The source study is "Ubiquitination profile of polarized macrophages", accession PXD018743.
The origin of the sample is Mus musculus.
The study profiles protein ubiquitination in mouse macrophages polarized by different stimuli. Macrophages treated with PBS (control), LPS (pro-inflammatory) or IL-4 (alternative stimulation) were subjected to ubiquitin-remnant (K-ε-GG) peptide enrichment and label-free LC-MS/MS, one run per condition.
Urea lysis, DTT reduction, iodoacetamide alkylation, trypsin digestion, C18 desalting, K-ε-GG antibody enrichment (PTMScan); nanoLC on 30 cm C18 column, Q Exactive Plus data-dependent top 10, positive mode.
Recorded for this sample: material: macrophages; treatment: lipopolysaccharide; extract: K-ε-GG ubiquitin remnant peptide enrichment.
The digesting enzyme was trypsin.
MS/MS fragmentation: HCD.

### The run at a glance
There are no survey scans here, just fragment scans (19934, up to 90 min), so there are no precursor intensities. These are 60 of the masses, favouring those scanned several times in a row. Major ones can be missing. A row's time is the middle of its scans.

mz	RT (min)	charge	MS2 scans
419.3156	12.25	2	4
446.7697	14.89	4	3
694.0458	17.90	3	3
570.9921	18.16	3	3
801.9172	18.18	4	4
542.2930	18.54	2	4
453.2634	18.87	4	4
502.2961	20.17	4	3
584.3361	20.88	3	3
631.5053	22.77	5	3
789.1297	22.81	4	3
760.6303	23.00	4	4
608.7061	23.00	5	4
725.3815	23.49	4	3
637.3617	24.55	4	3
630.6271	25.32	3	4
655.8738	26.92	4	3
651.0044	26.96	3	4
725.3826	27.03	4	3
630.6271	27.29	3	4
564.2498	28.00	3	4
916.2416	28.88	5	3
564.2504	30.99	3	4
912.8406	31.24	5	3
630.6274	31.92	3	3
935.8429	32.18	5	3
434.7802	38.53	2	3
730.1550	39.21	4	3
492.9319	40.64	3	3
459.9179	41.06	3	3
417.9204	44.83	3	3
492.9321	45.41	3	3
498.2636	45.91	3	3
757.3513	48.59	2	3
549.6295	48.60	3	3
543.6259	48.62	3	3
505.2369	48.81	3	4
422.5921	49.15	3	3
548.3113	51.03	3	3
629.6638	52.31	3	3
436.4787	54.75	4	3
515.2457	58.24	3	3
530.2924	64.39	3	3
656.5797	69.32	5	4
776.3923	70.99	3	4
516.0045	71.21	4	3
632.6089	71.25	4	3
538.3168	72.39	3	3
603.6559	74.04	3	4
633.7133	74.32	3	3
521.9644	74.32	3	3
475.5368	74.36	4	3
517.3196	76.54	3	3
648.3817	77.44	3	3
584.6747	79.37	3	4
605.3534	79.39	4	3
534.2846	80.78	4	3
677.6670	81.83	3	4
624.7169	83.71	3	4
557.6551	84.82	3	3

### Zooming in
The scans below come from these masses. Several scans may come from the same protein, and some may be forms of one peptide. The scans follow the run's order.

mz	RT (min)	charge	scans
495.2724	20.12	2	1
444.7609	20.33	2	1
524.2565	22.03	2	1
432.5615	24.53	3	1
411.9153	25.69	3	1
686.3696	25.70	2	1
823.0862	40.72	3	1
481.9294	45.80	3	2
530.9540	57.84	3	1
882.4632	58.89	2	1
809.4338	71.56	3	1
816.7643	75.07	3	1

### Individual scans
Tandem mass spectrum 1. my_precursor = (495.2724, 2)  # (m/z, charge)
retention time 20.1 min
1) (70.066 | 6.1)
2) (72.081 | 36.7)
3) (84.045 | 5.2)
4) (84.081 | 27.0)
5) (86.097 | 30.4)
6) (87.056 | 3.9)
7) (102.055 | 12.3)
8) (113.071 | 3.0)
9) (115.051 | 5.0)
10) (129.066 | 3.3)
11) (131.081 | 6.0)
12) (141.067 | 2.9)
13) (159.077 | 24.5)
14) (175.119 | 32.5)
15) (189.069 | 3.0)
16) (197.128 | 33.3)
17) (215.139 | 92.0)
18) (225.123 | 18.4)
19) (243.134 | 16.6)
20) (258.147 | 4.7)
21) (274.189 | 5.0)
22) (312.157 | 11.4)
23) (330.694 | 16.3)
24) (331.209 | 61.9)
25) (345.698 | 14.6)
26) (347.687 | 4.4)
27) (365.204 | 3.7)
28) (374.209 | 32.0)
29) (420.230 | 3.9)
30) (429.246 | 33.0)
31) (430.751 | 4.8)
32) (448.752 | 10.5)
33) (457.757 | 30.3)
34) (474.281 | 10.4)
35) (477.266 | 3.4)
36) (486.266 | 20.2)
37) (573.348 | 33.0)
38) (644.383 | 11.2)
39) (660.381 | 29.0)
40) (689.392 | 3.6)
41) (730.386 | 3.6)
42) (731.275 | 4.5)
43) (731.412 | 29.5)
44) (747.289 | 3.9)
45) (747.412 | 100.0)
Annotation: {"y_1": 175.119, "y_2": 274.189, "y_3": 331.209, "y_4": 573.348, "y_5": 660.381, "y_5++": 330.694, "y_6": 747.412, "y_6++": 374.209, "y_7++": 430.751, "b_2": 243.134, "y_6-NH3": 730.386, "y_6-H2O++": 365.204, "b_2-H2O": 225.123, "b_3-H2O": 312.157, "a_1": 102.055, "a_2": 215.139, "prec-H2O++": 486.266, "V immonium": 72.081, "E-H2O immonium": 84.045, "L/I immonium": 86.097}
Possible identities: {"ELSSK(gg)GVR": "99%"}
Protein: Thymidylate synthase (Tyms, P07607)

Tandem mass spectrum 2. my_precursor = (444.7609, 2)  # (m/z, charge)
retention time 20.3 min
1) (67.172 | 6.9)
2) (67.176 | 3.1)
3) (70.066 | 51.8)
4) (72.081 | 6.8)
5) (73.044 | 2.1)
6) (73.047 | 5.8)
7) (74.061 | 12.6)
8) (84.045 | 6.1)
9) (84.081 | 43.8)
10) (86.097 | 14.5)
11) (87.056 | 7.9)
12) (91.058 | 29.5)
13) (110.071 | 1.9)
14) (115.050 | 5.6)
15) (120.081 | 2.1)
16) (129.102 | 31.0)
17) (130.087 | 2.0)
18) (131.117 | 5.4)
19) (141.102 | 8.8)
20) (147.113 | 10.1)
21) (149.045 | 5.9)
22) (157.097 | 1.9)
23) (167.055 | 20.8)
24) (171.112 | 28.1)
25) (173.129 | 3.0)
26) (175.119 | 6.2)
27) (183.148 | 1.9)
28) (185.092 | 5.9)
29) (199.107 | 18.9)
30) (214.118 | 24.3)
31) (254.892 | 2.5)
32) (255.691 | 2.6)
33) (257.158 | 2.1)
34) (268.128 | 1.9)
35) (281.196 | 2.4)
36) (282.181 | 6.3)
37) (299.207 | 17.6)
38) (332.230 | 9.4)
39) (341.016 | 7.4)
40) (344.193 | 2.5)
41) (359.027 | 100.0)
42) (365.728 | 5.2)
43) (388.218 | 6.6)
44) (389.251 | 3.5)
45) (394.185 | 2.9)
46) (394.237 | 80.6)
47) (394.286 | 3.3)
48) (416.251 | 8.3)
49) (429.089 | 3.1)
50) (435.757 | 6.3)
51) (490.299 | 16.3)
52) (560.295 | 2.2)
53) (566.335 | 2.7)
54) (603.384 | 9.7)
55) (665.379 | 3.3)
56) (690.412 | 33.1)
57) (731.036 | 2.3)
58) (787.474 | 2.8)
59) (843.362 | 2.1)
Annotation: {"y_1": 147.113, "y_2": 389.251, "y_3": 490.299, "y_4": 603.384, "y_5": 690.412, "y_6": 787.474, "y_6++": 394.237, "b_2": 199.107, "y_1-H2O": 129.102, "y_1-NH3": 130.087, "b_3-H2O": 268.128, "a_1": 74.061, "a_2": 171.112, "prec-H2O++": 435.757, "int. PS-CO": 157.097, "int. PS": 185.092, "int. TK(gg)": 344.193, "P immonium": 70.066, "K-NH3 immonium": 84.081, "L/I immonium": 86.097}
Possible identities: {"TPSLTK(gg)K": "99%"}
Protein: E3 ubiquitin-protein ligase XIAP (Xiap, Q60989) (or a close relative)

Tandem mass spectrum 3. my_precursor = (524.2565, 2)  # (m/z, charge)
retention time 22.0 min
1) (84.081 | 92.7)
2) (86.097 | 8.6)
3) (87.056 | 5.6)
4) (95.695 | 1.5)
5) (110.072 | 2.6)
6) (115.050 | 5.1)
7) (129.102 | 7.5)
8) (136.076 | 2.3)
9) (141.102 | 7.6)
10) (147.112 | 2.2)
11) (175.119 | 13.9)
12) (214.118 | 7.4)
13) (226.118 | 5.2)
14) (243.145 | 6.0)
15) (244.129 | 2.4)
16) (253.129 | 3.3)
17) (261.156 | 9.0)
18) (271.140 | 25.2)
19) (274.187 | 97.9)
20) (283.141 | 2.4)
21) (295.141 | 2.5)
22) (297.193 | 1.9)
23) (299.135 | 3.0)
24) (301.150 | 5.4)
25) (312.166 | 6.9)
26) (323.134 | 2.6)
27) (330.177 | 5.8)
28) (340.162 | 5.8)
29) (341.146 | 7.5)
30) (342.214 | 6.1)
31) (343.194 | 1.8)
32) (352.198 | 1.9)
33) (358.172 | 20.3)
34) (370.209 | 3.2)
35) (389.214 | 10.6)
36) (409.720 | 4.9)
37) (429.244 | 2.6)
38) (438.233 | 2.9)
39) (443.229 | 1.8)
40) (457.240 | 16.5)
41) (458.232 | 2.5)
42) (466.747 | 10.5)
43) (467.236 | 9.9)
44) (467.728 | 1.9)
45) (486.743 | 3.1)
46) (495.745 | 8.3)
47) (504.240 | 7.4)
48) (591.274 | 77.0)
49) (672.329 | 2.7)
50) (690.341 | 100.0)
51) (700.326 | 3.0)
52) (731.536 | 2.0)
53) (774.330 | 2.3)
Annotation: {"y_1": 175.119, "y_2": 274.187, "y_3": 389.214, "y_4": 504.240, "y_5": 591.274, "y_6": 690.341, "y_7++": 466.747, "b_2": 358.172, "b_3": 457.240, "b_6": 774.330, "y_6-H2O": 672.329, "y_7-NH3++": 458.232, "b_2-H2O": 340.162, "b_2-NH3": 341.146, "a_2": 330.177, "a_3": 429.244, "int. K(gg)V": 342.214}
Possible identities: {"DK(gg)VSDDVR": "99%"}
Protein: Granulocyte-macrophage colony-stimulating factor receptor subunit alpha (Csf2ra, Q00941)

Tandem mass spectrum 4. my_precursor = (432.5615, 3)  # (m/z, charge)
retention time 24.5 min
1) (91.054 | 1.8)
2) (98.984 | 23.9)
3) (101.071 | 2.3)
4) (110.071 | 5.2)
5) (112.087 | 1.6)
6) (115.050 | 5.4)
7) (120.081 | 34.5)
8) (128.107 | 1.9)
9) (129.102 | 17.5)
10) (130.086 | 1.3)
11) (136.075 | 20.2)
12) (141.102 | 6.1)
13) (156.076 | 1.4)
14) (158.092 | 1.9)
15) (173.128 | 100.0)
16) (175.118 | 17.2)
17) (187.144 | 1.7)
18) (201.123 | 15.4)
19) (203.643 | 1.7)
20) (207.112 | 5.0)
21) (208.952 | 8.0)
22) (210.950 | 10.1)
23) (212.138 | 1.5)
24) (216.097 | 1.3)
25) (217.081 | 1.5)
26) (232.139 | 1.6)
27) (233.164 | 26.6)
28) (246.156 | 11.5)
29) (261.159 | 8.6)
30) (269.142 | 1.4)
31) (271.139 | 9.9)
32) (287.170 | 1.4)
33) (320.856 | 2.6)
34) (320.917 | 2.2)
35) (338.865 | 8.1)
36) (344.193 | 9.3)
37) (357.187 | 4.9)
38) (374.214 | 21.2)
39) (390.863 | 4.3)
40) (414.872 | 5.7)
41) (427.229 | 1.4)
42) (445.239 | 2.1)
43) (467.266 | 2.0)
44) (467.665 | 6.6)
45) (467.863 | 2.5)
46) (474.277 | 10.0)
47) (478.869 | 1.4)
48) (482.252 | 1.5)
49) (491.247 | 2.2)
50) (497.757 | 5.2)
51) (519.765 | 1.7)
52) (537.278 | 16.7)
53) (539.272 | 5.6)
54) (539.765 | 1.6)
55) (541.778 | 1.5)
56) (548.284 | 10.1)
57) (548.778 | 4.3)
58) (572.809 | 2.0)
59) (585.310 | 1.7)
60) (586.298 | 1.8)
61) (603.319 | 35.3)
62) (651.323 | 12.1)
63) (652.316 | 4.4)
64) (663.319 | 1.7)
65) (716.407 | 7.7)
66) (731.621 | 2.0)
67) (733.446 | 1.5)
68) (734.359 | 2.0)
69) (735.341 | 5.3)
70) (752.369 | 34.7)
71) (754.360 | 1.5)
Annotation: {"y_1": 175.118, "y_2": 246.156, "y_3": 374.214, "y_4": 537.278, "y_4++": 269.142, "y_5": 651.323, "y_6": 752.369, "y_7++": 497.757, "y_8++": 548.284, "b_2": 201.123, "y_1-NH3": 158.092, "y_3-NH3": 357.187, "y_6-H2O": 734.359, "y_6-NH3": 735.341, "y_8-H2O++": 539.272, "y_8-NH3++": 539.765, "a_2": 173.128, "int. TN": 216.097, "int. TK(gg)": 344.193, "int. TK(gg)T-H2O": 427.229, "int. TK(gg)T": 445.239, "Q immonium": 101.071, "R-NH3 immonium": 112.087, "Y immonium": 136.075}
Possible identities: {"SLTK(gg)TNYQAR": "99%"}
Protein: Probable helicase with zinc finger domain (Helz, Q6DFV5)

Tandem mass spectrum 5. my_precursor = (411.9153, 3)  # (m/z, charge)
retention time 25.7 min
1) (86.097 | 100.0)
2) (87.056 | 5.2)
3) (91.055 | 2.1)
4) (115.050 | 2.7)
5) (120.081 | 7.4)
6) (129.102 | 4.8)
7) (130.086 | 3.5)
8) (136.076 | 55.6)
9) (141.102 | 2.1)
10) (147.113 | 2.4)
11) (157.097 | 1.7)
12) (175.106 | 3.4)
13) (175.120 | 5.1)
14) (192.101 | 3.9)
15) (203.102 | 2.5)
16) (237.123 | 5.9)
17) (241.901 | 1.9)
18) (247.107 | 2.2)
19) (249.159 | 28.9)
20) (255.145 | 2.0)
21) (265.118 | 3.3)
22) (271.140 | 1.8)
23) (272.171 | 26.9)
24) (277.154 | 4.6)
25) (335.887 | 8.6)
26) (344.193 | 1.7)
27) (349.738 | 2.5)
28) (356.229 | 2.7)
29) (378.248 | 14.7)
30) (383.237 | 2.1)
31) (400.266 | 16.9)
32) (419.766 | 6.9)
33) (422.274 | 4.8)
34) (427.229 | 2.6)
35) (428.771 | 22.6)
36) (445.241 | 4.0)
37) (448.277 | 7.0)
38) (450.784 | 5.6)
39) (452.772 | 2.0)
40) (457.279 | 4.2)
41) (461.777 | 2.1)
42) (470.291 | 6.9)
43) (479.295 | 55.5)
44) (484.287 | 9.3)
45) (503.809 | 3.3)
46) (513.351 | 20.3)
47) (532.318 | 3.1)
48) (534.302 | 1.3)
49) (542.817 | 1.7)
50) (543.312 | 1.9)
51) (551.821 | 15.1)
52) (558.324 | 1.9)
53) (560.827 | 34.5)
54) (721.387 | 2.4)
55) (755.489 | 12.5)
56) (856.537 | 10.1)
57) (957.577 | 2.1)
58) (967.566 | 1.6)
Annotation: {"y_1": 175.120, "y_2": 272.171, "y_3": 400.266, "y_4": 513.351, "y_5": 755.489, "y_5++": 378.248, "y_6": 856.537, "y_6++": 428.771, "y_7": 957.577, "y_7++": 479.295, "y_8++": 560.827, "b_2": 277.154, "b_5": 721.387, "y_2-NH3": 255.145, "y_3-NH3": 383.237, "y_6-H2O++": 419.766, "y_7-H2O++": 470.291, "y_8-H2O++": 551.821, "a_2": 249.159, "int. TT-CO": 175.106, "int. TT": 203.102, "int. YT-CO": 237.123, "int. YT-H2O": 247.107, "int. YT": 265.118, "int. TK(gg)": 344.193, "int. K(gg)I": 356.229, "int. TTK(gg)-H2O": 427.229, "int. TTK(gg)": 445.241, "int. TK(gg)I": 457.279, "int. TTK(gg)I": 558.324, "L/I immonium": 86.097, "Y immonium": 136.076}
Possible identities: {"IYTTK(gg)IKPR": "99%"}
Protein: AHNAK nucleoprotein (Ahnak, E9Q616)

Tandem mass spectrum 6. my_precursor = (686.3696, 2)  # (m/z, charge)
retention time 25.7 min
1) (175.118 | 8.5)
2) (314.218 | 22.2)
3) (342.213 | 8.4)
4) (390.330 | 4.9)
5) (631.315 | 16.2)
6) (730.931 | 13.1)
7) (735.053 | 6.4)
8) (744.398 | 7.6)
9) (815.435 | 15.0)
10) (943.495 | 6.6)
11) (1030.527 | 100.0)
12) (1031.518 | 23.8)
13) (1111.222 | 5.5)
Annotation: {"y_1": 175.118, "y_5": 631.315, "y_6": 744.398, "y_7": 815.435, "y_8": 943.495, "y_9": 1030.527, "b_2": 342.213, "a_2": 314.218}
Possible identities: {"K(gg)VSQALEQQAR": "99%"}
Protein: Bone marrow stromal antigen 2 (Bst2, Q8R2Q8)

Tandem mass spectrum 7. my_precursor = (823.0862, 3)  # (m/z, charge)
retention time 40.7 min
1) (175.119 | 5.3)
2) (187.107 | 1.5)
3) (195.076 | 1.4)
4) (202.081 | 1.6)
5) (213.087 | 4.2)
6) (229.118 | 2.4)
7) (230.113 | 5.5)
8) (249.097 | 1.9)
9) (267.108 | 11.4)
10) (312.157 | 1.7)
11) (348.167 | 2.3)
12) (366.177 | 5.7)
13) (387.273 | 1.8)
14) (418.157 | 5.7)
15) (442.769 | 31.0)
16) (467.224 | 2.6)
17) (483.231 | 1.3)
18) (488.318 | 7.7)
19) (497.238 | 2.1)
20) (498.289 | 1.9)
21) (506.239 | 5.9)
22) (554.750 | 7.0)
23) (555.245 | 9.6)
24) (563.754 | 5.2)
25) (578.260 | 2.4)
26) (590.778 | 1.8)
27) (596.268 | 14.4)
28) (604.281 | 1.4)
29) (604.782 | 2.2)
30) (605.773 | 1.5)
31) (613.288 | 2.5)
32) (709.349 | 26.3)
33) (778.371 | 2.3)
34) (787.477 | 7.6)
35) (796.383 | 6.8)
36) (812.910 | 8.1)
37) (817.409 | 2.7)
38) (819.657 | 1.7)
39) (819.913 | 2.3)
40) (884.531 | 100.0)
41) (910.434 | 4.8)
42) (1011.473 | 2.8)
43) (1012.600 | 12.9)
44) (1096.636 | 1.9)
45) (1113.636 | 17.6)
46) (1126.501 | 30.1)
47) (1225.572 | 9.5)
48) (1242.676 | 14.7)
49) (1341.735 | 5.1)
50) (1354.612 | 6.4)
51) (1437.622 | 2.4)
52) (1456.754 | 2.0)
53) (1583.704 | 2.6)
Annotation: {"y_1": 175.119, "y_3": 387.273, "y_4": 488.318, "y_6": 787.477, "y_7": 884.531, "y_7++": 442.769, "y_9": 1113.636, "y_10": 1242.676, "y_11": 1341.735, "b_2": 267.108, "b_3": 366.177, "b_4": 467.224, "b_5": 596.268, "b_6": 709.349, "b_7": 796.383, "b_8": 910.434, "b_9": 1011.473, "b_9++": 506.239, "b_10": 1126.501, "b_10++": 563.754, "b_11": 1225.572, "b_11++": 613.288, "b_12": 1354.612, "b_14": 1583.704, "y_8-NH3++": 498.289, "b_2-H2O": 249.097, "b_3-H2O": 348.167, "b_5-H2O": 578.260, "b_7-H2O": 778.371, "b_9-H2O++": 497.238, "b_10-H2O++": 554.750, "b_10-NH3++": 555.245, "b_11-H2O++": 604.281, "prec-NH3+++": 817.409, "int. SN": 202.081, "int. EV": 229.118, "int. TQ": 230.113, "int. SNTD": 418.157}
Possible identities: {"HEVTEISNTDVETQPGK(gg)TVIR": "99%"}
Protein: AHNAK nucleoprotein (Ahnak, E9Q616)

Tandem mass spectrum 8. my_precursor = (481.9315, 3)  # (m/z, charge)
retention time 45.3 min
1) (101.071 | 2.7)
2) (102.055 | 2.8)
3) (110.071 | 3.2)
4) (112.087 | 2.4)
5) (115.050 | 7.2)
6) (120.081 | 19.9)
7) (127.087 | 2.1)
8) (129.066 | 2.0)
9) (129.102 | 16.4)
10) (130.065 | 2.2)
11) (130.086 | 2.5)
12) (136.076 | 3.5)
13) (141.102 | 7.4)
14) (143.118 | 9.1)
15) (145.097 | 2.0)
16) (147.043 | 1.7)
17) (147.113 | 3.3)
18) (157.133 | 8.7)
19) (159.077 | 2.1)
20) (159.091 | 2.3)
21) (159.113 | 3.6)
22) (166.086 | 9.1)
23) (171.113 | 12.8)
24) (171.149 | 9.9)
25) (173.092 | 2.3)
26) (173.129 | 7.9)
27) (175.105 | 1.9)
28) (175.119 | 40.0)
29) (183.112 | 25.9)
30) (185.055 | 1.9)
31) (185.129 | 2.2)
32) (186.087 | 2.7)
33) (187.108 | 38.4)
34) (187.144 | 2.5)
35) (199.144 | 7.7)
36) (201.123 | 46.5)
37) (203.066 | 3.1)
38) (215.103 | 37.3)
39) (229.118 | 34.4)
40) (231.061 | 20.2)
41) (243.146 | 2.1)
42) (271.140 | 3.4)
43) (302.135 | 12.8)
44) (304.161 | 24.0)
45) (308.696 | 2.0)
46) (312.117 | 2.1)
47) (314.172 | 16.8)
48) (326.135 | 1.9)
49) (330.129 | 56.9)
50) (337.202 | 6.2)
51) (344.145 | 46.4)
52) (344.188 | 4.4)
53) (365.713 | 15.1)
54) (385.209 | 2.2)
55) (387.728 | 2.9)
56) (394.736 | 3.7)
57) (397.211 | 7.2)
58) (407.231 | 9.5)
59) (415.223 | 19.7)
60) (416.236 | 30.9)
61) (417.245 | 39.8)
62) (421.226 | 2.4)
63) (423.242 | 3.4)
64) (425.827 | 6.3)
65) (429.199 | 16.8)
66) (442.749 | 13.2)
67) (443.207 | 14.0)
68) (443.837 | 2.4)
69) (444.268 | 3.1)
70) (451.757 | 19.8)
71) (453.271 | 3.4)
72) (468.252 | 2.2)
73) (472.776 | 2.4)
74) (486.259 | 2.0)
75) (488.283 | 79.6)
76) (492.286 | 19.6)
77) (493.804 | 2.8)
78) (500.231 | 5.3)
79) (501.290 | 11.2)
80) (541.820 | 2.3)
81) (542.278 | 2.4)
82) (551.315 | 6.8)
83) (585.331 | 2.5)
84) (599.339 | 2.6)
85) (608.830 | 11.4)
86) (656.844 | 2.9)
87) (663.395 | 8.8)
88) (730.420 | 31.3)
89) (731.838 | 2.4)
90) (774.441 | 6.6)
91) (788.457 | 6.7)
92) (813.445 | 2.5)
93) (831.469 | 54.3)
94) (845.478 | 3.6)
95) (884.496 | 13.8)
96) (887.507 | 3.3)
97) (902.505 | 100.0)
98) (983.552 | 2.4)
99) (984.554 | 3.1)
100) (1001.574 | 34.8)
Annotation: {"y_1": 175.119, "y_2": 304.161, "y_3": 417.245, "y_4": 488.283, "y_5": 730.420, "y_5++": 365.713, "y_6": 831.469, "y_6++": 416.236, "y_7": 902.505, "y_7++": 451.757, "y_8": 1001.574, "y_8++": 501.290, "b_2": 229.118, "b_3": 344.145, "b_5": 542.278, "y_6-H2O++": 407.231, "y_7-H2O": 884.496, "y_7-H2O++": 442.749, "y_8-NH3": 984.554, "y_8-H2O++": 492.286, "y_9-H2O++": 541.820, "y_11-H2O++": 656.844, "b_3-H2O": 326.135, "a_2": 201.123, "int. VA-CO": 143.118, "int. AT-CO": 145.097, "int. AL-CO": 157.133, "int. VA": 171.113, "int. VV-CO": 171.149, "int. AT": 173.092, "int. AL": 185.129, "int. DV-CO": 187.108, "int. VV": 199.144, "int. DD-CO": 203.066, "int. DV": 215.103, "int. DD": 231.061, "int. DVV": 314.172, "int. DDV": 330.129, "int. DVVA": 385.209, "int. DDVV": 429.199, "E immonium": 102.055, "R-NH3 immonium": 112.087}
Possible identities: {"LDDVVATK(gg)ALER": "99%"}
Protein: Granulocyte-macrophage colony-stimulating factor receptor subunit alpha (Csf2ra, Q00941)

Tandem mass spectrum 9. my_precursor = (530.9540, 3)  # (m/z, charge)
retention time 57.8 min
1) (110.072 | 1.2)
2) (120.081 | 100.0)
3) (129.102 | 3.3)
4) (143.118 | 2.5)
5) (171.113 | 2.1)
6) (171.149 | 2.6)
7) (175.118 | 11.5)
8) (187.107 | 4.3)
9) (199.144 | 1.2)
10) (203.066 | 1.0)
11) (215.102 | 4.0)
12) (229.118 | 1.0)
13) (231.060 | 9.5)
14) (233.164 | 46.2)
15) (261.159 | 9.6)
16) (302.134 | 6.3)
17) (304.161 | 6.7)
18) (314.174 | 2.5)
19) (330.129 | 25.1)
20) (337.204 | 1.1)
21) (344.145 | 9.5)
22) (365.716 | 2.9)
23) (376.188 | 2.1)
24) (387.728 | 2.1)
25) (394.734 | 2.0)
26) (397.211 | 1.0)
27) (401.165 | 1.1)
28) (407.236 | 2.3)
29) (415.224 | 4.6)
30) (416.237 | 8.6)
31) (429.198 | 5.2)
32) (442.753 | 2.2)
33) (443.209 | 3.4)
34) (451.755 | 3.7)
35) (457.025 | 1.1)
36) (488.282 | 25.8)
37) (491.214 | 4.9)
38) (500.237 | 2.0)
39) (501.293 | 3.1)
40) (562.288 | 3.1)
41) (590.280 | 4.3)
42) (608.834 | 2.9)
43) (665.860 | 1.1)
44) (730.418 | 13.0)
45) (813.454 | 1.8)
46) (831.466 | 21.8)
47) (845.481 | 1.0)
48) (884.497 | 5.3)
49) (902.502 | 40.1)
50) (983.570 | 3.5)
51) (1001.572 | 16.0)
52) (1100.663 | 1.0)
Relative to scan 8, the neutral mass is about 147.07 Da heavier. The peaks in common include scan 8's y_5, y_5++, y_6, y_6++, y_7, y_7++, y_8 and y_8++. Moved by the same mass: scan 8's b_2 to 376.188 (b_3 here), b_3 to 491.214 (b_4 here).
Annotation: {"y_1": 175.118, "y_2": 304.161, "y_4": 488.282, "y_5": 730.418, "y_5++": 365.716, "y_6": 831.466, "y_6++": 416.237, "y_7": 902.502, "y_7++": 451.755, "y_8": 1001.572, "y_8++": 501.293, "b_2": 261.159, "b_3": 376.188, "b_4": 491.214, "b_5": 590.280, "y_6-H2O": 813.454, "y_6-H2O++": 407.236, "y_7-H2O": 884.497, "y_7-H2O++": 442.753, "y_8-H2O": 983.570, "a_2": 233.164, "a_5": 562.288, "int. VA-CO": 143.118, "int. VA": 171.113, "int. VV-CO": 171.149, "int. DV-CO": 187.107, "int. VV": 199.144, "int. DD-CO": 203.066, "int. DV": 215.102, "int. LD": 229.118, "int. DD": 231.060, "int. DDV": 330.129, "int. LDD": 344.145, "int. DDVV": 429.198, "F immonium": 120.081}
Possible identities: {"FLDDVVATK(gg)ALER": "99%"}
Protein: Granulocyte-macrophage colony-stimulating factor receptor subunit alpha (Csf2ra, Q00941)

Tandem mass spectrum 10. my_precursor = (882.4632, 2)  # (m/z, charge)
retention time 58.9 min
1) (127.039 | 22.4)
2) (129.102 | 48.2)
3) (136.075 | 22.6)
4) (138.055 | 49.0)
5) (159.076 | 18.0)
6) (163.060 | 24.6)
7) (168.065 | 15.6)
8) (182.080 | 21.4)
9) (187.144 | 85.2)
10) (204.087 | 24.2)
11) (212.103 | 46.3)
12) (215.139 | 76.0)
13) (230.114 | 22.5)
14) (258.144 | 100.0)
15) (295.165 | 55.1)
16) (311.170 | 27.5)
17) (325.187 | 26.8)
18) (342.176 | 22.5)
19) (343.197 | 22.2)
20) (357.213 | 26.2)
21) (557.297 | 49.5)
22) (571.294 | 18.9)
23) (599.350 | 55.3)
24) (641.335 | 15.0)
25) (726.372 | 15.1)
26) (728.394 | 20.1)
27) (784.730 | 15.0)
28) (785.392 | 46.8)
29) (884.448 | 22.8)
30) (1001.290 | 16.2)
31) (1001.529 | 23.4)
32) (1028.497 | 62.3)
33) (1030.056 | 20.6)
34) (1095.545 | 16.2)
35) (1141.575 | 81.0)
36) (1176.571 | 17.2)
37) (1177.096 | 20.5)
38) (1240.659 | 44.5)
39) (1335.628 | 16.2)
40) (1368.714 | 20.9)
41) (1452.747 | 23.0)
Annotation: {"y_1": 182.080, "y_2": 295.165, "b_2": 159.076, "b_3": 258.144, "b_4": 357.213, "b_5": 599.350, "b_6": 728.394, "b_9": 1028.497, "b_10": 1141.575, "b_10++": 571.294, "b_11": 1240.659, "b_13": 1368.714, "b_14-NH3": 1452.747, "b_14-H2O++": 726.372, "int. TI-CO": 187.144, "int. GAT-H2O": 212.103, "int. TI": 215.139, "int. GAT": 230.114, "int. GATI": 343.197, "Y immonium": 136.075}
Possible identities: {"TGVVK(gg)EGDQIVGATIY": "99%"}
Protein: AHNAK nucleoprotein (Ahnak, E9Q616)

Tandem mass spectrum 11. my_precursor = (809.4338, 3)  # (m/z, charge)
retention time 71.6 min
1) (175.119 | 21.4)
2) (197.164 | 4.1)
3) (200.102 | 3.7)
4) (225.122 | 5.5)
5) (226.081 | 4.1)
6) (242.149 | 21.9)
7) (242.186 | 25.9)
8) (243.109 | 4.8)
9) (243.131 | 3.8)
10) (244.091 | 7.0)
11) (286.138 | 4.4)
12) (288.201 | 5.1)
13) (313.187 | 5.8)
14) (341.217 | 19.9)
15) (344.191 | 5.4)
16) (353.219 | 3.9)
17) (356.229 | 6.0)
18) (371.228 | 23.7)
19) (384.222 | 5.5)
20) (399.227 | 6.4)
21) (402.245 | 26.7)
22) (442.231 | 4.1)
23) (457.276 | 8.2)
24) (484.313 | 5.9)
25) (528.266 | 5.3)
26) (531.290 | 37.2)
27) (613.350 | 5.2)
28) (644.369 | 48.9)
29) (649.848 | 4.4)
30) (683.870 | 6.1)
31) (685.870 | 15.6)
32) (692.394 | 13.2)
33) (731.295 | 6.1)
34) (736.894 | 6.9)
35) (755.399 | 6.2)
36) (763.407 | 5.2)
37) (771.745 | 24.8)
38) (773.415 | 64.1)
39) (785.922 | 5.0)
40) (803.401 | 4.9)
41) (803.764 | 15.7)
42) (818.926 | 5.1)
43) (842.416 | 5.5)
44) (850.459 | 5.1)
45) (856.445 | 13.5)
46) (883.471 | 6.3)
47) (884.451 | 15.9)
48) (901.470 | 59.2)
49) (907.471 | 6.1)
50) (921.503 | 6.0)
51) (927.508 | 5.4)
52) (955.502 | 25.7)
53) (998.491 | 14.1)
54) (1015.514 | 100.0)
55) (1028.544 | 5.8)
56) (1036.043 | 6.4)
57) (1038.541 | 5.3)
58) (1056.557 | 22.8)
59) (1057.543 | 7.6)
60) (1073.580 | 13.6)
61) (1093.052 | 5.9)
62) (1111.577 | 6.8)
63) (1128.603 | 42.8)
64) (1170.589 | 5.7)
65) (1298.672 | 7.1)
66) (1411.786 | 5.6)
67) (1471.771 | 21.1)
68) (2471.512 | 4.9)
Annotation: {"y_1": 175.119, "y_2": 288.201, "y_3": 402.245, "y_4": 531.290, "y_5": 644.369, "y_6": 773.415, "y_7": 901.470, "y_8": 1015.514, "y_9": 1128.603, "y_10++": 685.870, "y_11": 1471.771, "y_12++": 785.922, "y_13++": 850.459, "y_14++": 907.471, "y_16++": 1028.544, "y_17++": 1093.052, "b_2": 242.186, "b_3": 371.228, "b_4": 484.313, "b_5": 613.350, "b_7": 856.445, "b_8": 955.502, "b_9": 1056.557, "b_10": 1298.672, "b_10++": 649.848, "b_11": 1411.786, "b_12++": 763.407, "y_6-H2O": 755.399, "y_7-H2O": 883.471, "y_7-NH3": 884.451, "y_7-H2O++": 442.231, "y_8-NH3": 998.491, "y_9-NH3": 1111.577, "b_3-H2O": 353.219, "b_9-H2O": 1038.541, "b_13-NH3++": 818.926, "a_8": 927.508, "prec-NH3+++": 803.764, "int. EL-H2O": 225.122, "int. EN-H2O": 226.081, "int. NQ": 243.109, "int. EL": 243.131, "int. EN": 244.091, "int. TK(gg)": 344.191, "int. K(gg)L": 356.229, "int. TK(gg)L": 457.276}
Possible identities: {"IKELENEVTK(gg)LNQELENLR": "99%"}
Protein: Bone marrow stromal antigen 2 (Bst2, Q8R2Q8)

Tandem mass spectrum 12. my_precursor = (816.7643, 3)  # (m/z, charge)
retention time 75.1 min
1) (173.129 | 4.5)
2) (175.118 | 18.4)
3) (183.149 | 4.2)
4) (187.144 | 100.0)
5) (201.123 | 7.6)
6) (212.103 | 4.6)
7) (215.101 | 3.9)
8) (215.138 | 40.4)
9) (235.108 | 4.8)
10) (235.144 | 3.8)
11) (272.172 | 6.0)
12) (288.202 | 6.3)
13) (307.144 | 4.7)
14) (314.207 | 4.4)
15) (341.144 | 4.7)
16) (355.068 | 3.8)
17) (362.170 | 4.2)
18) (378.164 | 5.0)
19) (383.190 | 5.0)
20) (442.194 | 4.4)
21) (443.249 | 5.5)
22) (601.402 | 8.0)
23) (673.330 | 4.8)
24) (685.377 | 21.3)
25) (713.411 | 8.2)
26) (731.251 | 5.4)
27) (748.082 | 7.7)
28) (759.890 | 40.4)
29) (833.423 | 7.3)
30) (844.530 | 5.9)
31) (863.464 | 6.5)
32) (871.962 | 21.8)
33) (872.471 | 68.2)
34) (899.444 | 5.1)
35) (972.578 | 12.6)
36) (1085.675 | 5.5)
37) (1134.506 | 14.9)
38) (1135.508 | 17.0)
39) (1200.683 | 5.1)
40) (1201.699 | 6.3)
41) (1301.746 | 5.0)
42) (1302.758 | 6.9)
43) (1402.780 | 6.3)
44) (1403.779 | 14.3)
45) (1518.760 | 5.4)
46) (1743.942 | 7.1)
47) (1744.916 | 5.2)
Annotation: {"y_1": 175.118, "y_2": 288.202, "y_5": 601.402, "y_7": 972.578, "y_8": 1085.675, "y_9": 1200.683, "y_10": 1301.746, "y_11": 1402.780, "y_14++": 871.962, "b_2": 215.138, "b_3": 314.207, "y_14-NH3++": 863.464, "a_2": 187.144, "int. SL-CO": 173.129, "int. SL": 201.123, "int. PN": 212.103, "int. VD": 215.101, "int. EPN": 341.144, "int. VDF": 362.170, "int. PNET": 442.194, "y_14++ isotope": 872.471, "y_10 isotope": 1302.758, "y_11 isotope": 1403.779}
Possible identities: {"TIVDFEPNETTDLEK(gg)SLLIR as its M+1 isotope": "99%"}
Protein: Probable helicase with zinc finger domain (Helz, Q6DFV5)

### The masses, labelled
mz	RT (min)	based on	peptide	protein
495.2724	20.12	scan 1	ELSSK(gg)GVR	Tyms
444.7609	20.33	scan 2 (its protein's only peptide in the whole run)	TPSLTK(gg)K	Xiap (or a close relative) (rests on one peptide)
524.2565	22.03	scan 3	DK(gg)VSDDVR	Csf2ra
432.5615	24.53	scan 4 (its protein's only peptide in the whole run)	SLTK(gg)TNYQAR	Helz (rests on one peptide)
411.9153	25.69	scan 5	IYTTK(gg)IKPR	Ahnak
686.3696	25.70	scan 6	K(gg)VSQALEQQAR	Bst2
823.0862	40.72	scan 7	HEVTEISNTDVETQPGK(gg)TVIR	Ahnak
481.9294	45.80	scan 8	LDDVVATK(gg)ALER	Csf2ra
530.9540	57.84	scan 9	FLDDVVATK(gg)ALER	Csf2ra
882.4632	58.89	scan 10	TGVVK(gg)EGDQIVGATIY	Ahnak
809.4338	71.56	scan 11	IKELENEVTK(gg)LNQELENLR	Bst2
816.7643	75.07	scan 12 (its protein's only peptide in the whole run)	TIVDFEPNETTDLEK(gg)SLLIR as its M+1 isotope	Helz (rests on one peptide)

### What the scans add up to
- Scans 3, 8 and 9: 3 peptides of Granulocyte-macrophage colony-stimulating factor receptor subunit alpha (Csf2ra, Q00941). These scans cover residues 213-225 and 368-375 of its 388 residues.
- Scans 4 and 12: 2 peptides of Probable helicase with zinc finger domain (Helz, Q6DFV5). These scans cover residues 412-431 and 450-459 of its 1964 residues.
- Scans 5, 7 and 10: 3 peptides of AHNAK nucleoprotein (Ahnak, E9Q616). These scans cover residues 47-62, 125-133 and 188-208 of its 5656 residues.
- Scans 6 and 11: 2 peptides of Bone marrow stromal antigen 2 (Bst2, Q8R2Q8). These scans cover residues 110-139 of its 172 residues.